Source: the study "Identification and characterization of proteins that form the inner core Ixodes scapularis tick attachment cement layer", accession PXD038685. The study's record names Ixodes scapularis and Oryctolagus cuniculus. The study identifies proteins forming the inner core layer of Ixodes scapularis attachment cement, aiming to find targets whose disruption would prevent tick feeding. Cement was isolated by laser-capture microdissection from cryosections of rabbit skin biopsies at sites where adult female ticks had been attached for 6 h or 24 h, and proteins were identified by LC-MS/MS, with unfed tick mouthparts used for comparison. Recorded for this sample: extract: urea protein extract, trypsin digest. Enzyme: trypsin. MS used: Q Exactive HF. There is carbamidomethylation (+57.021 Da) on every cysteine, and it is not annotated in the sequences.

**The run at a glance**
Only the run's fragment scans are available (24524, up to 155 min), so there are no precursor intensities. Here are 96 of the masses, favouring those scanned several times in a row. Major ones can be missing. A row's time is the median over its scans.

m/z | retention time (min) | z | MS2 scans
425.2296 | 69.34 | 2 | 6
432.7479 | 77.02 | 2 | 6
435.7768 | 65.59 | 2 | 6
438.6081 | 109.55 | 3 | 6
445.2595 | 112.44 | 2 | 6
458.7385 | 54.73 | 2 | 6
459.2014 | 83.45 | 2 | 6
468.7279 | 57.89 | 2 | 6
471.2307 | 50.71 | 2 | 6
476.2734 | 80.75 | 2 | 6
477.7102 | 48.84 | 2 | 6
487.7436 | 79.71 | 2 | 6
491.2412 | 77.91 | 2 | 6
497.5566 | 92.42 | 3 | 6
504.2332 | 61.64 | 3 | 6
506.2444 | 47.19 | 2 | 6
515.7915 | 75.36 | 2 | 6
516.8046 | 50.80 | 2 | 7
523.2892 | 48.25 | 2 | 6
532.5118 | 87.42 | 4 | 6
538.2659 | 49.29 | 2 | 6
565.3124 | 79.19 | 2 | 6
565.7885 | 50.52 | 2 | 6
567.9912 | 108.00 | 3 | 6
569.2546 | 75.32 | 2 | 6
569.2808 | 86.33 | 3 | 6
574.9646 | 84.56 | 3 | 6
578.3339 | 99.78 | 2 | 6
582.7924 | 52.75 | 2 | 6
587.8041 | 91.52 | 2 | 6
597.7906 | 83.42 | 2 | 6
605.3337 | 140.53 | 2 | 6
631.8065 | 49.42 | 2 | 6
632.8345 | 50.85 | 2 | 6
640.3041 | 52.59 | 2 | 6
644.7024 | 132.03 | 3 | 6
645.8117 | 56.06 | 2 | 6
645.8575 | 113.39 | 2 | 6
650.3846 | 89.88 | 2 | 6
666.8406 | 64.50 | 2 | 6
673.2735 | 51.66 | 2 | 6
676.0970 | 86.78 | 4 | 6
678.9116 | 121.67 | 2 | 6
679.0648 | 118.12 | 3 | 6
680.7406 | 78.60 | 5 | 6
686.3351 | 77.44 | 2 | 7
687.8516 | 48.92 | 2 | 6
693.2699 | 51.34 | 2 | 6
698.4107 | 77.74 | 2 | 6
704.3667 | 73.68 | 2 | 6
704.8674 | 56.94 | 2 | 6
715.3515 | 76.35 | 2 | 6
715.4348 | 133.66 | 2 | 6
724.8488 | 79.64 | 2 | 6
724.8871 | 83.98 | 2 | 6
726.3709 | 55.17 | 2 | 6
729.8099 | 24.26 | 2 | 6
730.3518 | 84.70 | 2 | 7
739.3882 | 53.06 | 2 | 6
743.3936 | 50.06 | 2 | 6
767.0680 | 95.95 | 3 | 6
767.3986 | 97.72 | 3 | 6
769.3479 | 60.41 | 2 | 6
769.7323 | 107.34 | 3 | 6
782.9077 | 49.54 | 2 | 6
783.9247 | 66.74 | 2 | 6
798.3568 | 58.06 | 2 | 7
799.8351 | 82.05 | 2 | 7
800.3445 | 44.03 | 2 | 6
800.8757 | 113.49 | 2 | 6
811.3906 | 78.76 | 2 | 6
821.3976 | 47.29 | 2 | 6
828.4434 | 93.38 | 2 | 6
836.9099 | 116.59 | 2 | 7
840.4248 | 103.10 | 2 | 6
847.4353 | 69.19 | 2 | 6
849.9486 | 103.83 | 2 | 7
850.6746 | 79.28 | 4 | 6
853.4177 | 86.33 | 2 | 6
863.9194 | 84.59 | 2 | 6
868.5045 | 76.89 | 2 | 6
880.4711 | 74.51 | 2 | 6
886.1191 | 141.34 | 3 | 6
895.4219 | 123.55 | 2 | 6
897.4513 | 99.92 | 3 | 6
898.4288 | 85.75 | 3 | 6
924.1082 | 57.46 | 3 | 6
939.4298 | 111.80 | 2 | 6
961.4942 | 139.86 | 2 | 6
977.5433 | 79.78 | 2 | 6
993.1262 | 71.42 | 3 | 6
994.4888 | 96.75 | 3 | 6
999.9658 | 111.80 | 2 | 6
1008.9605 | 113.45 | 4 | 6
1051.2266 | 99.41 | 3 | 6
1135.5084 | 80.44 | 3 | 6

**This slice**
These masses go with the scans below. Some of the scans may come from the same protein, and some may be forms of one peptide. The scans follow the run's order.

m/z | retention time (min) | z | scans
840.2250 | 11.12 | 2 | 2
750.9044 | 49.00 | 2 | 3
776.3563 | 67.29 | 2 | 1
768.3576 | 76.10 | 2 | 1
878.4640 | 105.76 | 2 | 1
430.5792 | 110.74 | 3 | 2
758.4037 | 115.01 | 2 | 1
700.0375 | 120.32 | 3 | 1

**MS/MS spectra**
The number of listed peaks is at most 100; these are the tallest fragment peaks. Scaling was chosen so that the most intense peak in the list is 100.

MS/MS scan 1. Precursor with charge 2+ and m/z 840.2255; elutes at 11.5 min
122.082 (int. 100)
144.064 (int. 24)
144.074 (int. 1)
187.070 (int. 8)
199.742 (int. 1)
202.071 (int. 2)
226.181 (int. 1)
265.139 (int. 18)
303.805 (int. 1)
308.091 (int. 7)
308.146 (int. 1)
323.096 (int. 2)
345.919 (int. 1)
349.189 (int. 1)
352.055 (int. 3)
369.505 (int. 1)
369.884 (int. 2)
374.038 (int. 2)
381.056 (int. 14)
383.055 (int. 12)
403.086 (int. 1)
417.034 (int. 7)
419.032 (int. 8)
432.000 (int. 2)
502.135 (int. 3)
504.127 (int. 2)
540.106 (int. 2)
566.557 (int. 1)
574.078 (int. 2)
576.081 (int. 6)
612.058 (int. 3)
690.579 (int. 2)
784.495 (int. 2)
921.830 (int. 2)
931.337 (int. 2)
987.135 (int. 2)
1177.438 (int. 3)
Annotated peaks: none
Ranking: none found

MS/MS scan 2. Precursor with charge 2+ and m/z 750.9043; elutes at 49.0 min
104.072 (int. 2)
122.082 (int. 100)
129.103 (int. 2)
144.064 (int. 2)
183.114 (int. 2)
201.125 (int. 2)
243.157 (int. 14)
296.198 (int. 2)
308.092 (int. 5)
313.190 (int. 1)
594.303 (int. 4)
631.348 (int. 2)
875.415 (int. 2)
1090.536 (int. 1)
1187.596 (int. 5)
Annotated peaks: none
Ranking: no reliable match

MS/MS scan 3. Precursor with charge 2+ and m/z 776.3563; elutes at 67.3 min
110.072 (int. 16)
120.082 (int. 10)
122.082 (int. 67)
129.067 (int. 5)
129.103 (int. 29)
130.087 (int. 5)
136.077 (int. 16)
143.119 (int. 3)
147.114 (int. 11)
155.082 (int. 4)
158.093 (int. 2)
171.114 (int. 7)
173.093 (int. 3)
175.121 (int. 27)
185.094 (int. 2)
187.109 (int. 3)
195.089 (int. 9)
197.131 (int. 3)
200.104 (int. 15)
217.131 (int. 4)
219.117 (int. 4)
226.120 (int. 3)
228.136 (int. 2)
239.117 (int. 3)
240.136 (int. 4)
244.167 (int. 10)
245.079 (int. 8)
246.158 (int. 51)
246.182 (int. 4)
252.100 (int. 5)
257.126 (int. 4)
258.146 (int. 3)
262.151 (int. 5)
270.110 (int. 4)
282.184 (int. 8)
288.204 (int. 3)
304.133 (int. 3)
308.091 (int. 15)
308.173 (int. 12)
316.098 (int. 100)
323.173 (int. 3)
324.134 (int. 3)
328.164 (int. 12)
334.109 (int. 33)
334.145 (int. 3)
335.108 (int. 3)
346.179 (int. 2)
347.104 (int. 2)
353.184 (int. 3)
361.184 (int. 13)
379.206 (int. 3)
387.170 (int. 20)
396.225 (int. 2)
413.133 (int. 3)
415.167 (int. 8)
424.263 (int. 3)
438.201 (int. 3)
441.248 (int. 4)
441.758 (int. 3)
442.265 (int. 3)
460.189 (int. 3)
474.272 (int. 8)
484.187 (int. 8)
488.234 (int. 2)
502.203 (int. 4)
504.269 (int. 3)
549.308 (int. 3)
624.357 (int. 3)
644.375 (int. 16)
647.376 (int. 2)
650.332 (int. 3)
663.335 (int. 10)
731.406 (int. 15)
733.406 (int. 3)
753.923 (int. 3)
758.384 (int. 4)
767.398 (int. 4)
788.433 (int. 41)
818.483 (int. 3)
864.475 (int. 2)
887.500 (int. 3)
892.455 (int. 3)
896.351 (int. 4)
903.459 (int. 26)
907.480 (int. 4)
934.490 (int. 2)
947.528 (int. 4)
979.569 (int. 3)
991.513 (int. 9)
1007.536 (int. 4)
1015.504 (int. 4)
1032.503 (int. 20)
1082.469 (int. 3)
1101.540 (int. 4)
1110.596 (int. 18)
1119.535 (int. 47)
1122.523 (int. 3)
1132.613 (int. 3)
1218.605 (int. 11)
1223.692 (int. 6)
Annotated peaks: 175.121 y1; 246.158 y2; 361.184 y3; 474.272 y4; 644.375 y6; 731.406 y7; 788.433 y8; 903.459 y9; 1032.503 y10; 1119.535 y11; 1218.605 y12; 334.109 b3; 158.093 y1-NH3; 270.110 b3-CH4SO; 316.098 b3-H2O; 415.167 b4-H2O; 502.203 b5-H2O; 143.119 internal GL-CO; 171.114 internal GL; 187.109 internal VS; 240.136 internal SGL-H2O; 245.079 internal ED; 258.146 internal SGL; 304.133 internal GM[Oxidation]V; 334.145 internal M[Oxidation]VS
Ranking:
* EGM[Oxidation]VSEDGSGLLDAR 99%
Source protein: GGY domain-containing protein, putative (IscW_ISCW006168, B7PQ95)

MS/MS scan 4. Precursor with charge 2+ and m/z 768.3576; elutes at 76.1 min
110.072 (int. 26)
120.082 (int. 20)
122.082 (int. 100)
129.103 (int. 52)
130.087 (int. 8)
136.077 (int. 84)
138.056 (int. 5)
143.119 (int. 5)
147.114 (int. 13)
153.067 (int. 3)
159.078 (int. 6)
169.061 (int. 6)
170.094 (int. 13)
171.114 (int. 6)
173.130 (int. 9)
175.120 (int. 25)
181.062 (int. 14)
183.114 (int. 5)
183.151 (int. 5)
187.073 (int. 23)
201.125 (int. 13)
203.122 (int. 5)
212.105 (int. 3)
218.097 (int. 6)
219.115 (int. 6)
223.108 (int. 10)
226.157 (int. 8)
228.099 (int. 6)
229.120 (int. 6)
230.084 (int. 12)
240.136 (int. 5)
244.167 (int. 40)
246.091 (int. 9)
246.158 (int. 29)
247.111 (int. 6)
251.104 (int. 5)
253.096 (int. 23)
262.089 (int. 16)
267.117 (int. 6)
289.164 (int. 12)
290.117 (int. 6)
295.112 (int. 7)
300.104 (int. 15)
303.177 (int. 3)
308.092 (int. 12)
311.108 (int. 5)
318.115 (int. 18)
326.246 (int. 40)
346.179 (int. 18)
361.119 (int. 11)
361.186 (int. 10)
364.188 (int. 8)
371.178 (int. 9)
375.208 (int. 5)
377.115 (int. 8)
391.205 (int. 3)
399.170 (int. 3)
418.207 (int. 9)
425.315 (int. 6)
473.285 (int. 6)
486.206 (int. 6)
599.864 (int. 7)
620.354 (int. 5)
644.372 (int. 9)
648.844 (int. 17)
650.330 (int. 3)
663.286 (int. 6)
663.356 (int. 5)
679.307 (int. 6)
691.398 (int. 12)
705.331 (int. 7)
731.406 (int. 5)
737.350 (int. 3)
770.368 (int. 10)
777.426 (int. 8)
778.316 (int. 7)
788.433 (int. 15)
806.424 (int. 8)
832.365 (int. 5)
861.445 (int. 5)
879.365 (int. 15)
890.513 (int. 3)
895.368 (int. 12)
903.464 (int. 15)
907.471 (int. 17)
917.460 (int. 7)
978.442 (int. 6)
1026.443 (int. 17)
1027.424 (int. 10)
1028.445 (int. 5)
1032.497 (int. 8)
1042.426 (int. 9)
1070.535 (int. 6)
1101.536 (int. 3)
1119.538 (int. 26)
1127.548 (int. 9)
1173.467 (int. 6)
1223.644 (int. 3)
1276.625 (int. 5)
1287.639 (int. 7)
Relative to scan 3, the neutral mass is about 16.00 Da lighter. The peaks in common include that scan's y2, y3, y6, y7, y8, y9, y10 and y11. Shifted by that mass: scan 3's b3 to 318.115.
Annotated peaks: 175.120 y1; 246.158 y2; 361.186 y3; 644.372 y6; 731.406 y7; 788.433 y8; 903.464 y9; 1032.497 y10; 1119.538 y11; 187.073 b2; 318.115 b3; 1101.536 y11-H2O; 169.061 b2-H2O; 300.104 b3-H2O; 399.170 b4-H2O; 486.206 b5-H2O; 159.078 a2; 290.117 a3
Ranking:
* EGMVSEDGSGLLDAR 99%
Source protein: GGY domain-containing protein, putative (IscW_ISCW006168, B7PQ95)
Probably mixed in: LSYM[Oxidation]FTDMNEGGR, charge 2, m/z 768.83; its peaks: 201.125 b2; 289.164 y3; 364.188 b3; 418.207 y4; 778.316 y7; 879.365 y8; 1026.443 y9

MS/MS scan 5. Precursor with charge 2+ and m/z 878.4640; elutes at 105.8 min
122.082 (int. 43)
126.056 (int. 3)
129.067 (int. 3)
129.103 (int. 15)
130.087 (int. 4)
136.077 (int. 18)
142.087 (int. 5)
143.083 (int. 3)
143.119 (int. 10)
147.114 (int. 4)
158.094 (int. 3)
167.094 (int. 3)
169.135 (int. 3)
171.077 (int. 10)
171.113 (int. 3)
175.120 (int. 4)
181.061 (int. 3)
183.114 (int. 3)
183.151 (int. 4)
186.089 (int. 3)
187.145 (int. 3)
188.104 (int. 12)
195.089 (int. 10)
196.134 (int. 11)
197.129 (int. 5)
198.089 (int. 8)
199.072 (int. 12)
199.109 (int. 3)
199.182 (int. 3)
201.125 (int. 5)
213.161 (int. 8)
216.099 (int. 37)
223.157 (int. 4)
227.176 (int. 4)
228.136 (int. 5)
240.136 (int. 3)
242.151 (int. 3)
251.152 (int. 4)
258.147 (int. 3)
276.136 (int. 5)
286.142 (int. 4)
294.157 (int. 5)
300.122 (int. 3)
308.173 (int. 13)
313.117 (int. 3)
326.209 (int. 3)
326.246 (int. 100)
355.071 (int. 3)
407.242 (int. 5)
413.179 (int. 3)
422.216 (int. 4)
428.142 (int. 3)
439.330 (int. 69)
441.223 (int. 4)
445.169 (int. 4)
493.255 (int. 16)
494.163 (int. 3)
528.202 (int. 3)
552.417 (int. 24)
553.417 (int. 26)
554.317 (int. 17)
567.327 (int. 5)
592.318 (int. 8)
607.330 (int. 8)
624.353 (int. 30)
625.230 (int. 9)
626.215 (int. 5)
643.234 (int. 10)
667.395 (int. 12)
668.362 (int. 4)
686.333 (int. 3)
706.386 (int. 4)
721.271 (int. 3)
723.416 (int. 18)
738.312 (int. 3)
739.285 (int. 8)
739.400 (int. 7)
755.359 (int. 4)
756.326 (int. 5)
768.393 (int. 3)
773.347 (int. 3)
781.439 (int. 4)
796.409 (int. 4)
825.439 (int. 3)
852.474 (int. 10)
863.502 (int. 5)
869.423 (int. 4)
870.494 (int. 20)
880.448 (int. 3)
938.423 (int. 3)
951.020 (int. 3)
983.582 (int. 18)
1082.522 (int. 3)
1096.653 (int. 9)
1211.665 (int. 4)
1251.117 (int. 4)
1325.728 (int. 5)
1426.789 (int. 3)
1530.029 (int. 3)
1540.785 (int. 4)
Annotated peaks: 567.327 y5; 624.353 y6; 723.416 y7; 870.494 y8; 983.582 y9; 1096.653 y10; 1211.665 y11; 1325.728 y12; 1426.789 y13; 1540.785 y14; 216.099 b2; 773.347 b7; 607.330 y6-NH3; 706.386 y7-NH3; 198.089 b2-H2O; 199.072 b2-NH3; 313.117 b3-NH3; 413.179 b4-H2O; 528.202 b5-NH3; 643.234 b6-NH3; 756.326 b7-NH3; 768.393 b14-H2O++; 188.104 a2; 294.157 internal VGH; 308.173 internal GHI; 407.242 internal VGHI; 422.216 internal GHIN; 445.169 internal NTND
Ranking:
* NTNTNDILFVGHINAL 99%
Source protein: Serpin, putative (IscW_ISCW011016, B7Q5W5)

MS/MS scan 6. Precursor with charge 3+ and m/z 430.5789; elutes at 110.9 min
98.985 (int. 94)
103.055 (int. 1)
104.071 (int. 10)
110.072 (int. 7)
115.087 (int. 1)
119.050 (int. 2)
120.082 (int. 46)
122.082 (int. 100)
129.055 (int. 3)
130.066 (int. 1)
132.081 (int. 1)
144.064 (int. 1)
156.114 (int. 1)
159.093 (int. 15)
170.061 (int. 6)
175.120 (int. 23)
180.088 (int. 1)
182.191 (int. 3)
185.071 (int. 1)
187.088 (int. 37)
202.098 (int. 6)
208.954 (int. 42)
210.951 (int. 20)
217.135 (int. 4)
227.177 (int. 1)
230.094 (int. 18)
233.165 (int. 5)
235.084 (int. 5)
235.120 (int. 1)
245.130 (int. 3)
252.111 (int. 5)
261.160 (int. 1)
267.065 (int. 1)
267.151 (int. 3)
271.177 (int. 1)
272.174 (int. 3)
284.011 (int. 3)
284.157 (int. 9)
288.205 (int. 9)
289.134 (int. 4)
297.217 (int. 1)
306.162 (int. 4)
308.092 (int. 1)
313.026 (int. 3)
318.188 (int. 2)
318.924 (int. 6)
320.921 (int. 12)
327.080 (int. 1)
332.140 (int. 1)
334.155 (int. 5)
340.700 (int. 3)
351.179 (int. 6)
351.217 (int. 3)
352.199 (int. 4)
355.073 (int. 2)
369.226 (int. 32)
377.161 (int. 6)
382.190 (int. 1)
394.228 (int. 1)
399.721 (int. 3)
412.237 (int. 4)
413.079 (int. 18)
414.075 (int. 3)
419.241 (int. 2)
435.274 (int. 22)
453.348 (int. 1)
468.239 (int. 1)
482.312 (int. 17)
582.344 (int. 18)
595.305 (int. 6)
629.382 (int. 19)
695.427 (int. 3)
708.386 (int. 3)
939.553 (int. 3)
Annotated peaks: 175.120 y1; 288.205 y2; 435.274 y3; 582.344 y4; 695.427 y5; 939.553 y7; 351.179 b3; 595.305 b5; 708.386 b6; 271.177 y2-NH3; 334.155 b3-NH3; 382.190 internal HPF; 110.072 imm H; 120.082 imm F
Ranking:
* VNHPFLFFIR 99%
Source protein: Serpin, putative (IscW_ISCW011016, B7Q5W5)

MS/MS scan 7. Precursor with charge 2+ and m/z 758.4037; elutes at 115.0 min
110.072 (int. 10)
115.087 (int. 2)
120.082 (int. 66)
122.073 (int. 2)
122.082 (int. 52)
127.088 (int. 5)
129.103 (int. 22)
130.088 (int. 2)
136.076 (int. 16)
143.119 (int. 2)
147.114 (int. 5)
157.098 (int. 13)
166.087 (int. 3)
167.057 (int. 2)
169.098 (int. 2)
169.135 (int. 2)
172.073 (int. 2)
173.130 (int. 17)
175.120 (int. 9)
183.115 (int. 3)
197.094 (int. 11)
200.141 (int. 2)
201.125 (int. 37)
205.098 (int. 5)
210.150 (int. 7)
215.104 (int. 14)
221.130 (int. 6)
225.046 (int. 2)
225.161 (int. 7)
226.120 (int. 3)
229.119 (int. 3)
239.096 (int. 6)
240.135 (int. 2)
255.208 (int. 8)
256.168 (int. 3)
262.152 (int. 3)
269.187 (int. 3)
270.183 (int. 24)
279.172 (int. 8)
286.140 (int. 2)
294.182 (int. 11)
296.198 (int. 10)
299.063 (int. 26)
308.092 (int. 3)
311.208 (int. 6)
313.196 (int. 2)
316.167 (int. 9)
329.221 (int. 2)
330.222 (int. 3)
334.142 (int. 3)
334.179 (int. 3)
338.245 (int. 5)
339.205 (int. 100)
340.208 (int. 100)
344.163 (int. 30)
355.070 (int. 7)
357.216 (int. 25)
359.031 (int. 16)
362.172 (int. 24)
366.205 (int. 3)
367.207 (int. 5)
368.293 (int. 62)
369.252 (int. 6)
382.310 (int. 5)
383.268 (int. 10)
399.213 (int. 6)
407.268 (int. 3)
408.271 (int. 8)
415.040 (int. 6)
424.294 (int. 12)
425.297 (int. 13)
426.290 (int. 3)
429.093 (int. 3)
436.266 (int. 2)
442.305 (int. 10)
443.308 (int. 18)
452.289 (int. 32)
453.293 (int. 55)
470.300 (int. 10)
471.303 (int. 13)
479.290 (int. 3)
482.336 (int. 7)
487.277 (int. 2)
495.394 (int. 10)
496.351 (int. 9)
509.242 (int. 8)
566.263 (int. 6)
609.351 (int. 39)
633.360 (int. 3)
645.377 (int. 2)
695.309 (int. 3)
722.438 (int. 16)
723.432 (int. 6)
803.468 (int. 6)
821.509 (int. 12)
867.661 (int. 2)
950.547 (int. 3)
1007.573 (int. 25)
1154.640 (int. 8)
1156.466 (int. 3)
Annotated peaks: 175.120 y1; 262.152 y2; 399.213 y3; 609.351 y5; 722.438 y6; 821.509 y7; 950.547 y8; 1007.573 y9; 1154.640 y10; 215.104 b2; 362.172 b3; 509.242 b4; 566.263 b5; 695.309 b6; 197.094 b2-H2O; 344.163 b3-H2O; 334.179 a3; 286.140 internal GEV; 334.142 internal FGE; 110.072 imm H; 120.082 imm F
Ranking:
* [Acetyl]-ATFFGEVLPIHSR 99%
Source protein: Proteasome assembly chaperone 1 (8027768, B7PC91)

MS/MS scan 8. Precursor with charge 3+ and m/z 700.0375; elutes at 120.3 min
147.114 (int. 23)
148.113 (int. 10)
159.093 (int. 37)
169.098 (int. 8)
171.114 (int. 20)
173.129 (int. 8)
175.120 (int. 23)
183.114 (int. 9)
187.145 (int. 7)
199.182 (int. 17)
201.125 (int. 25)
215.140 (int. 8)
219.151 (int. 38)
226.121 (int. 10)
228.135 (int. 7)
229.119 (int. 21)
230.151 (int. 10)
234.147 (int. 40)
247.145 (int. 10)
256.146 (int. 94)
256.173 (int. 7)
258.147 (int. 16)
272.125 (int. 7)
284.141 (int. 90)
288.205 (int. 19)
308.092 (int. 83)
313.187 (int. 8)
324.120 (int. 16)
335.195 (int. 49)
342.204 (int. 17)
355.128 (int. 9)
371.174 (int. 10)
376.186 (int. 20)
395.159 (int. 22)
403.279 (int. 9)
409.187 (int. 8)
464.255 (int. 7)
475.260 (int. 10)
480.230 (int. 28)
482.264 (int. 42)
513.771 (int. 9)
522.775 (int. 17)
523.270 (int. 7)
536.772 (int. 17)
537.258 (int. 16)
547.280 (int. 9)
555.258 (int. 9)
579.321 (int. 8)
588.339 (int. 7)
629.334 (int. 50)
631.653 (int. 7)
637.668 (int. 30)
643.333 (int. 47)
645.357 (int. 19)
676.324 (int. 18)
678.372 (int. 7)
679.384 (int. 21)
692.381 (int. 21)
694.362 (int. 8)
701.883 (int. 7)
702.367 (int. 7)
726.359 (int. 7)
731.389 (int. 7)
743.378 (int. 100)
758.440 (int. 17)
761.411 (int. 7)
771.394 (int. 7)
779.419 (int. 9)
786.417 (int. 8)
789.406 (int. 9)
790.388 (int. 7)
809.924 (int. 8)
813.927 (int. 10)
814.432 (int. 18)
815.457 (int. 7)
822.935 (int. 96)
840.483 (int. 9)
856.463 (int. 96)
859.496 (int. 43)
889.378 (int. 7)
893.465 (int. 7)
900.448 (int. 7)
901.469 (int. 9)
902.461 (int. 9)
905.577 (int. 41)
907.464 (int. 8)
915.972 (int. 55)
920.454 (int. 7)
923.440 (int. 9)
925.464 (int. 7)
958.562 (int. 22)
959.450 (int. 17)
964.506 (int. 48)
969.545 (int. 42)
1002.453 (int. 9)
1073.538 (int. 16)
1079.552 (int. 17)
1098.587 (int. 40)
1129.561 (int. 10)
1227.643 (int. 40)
Annotated peaks: 147.114 y1; 234.147 y2; 335.195 y3; 482.264 y4; 629.334 y5; 856.463 y7; 969.545 y8; 1098.587 y9; 1227.643 y10; 779.419 y13++; 822.935 y14++; 915.972 y15++; 964.506 y16++; 643.333 y16+++; 171.114 b2; 743.378 b7; 1129.561 b10; 678.372 b12++; 464.255 y4-H2O; 813.927 y14-H2O++; 907.464 y15-NH3++; 523.270 b5-H2O; 694.362 prec-NH3+++; 371.174 internal PWS; 409.187 internal NFF; 814.432 y14-H2O++ 13C
Ranking:
* GLPWSTTKEEILNFFTSK 99%
Source protein: Putative splicing factor hnrnp-f (A0A4D5RB39)

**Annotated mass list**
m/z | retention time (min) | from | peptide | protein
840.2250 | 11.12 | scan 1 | no label | -
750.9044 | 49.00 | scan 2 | no label | -
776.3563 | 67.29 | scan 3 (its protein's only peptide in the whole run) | EGM[Oxidation]VSEDGSGLLDAR | GGY domain-containing protein, putative (B7PQ95) (rests on one peptide)
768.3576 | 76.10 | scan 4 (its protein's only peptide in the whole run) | EGMVSEDGSGLLDAR | GGY domain-containing protein, putative (B7PQ95) (rests on one peptide)
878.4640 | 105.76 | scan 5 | NTNTNDILFVGHINAL | Serpin, putative (B7Q5W5)
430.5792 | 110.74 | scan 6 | VNHPFLFFIR | Serpin, putative (B7Q5W5)
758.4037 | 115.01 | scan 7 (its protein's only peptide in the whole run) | [Acetyl]-ATFFGEVLPIHSR | Proteasome assembly chaperone 1 (B7PC91) (rests on one peptide)
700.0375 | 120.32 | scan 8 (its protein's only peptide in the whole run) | GLPWSTTKEEILNFFTSK | Putative splicing factor hnrnp-f (A0A4D5RB39) (rests on one peptide)

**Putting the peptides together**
- Scans 5 and 6: 2 peptides of Serpin, putative (IscW_ISCW011016, B7Q5W5). These scans cover residues 96-121 of its 121 residues.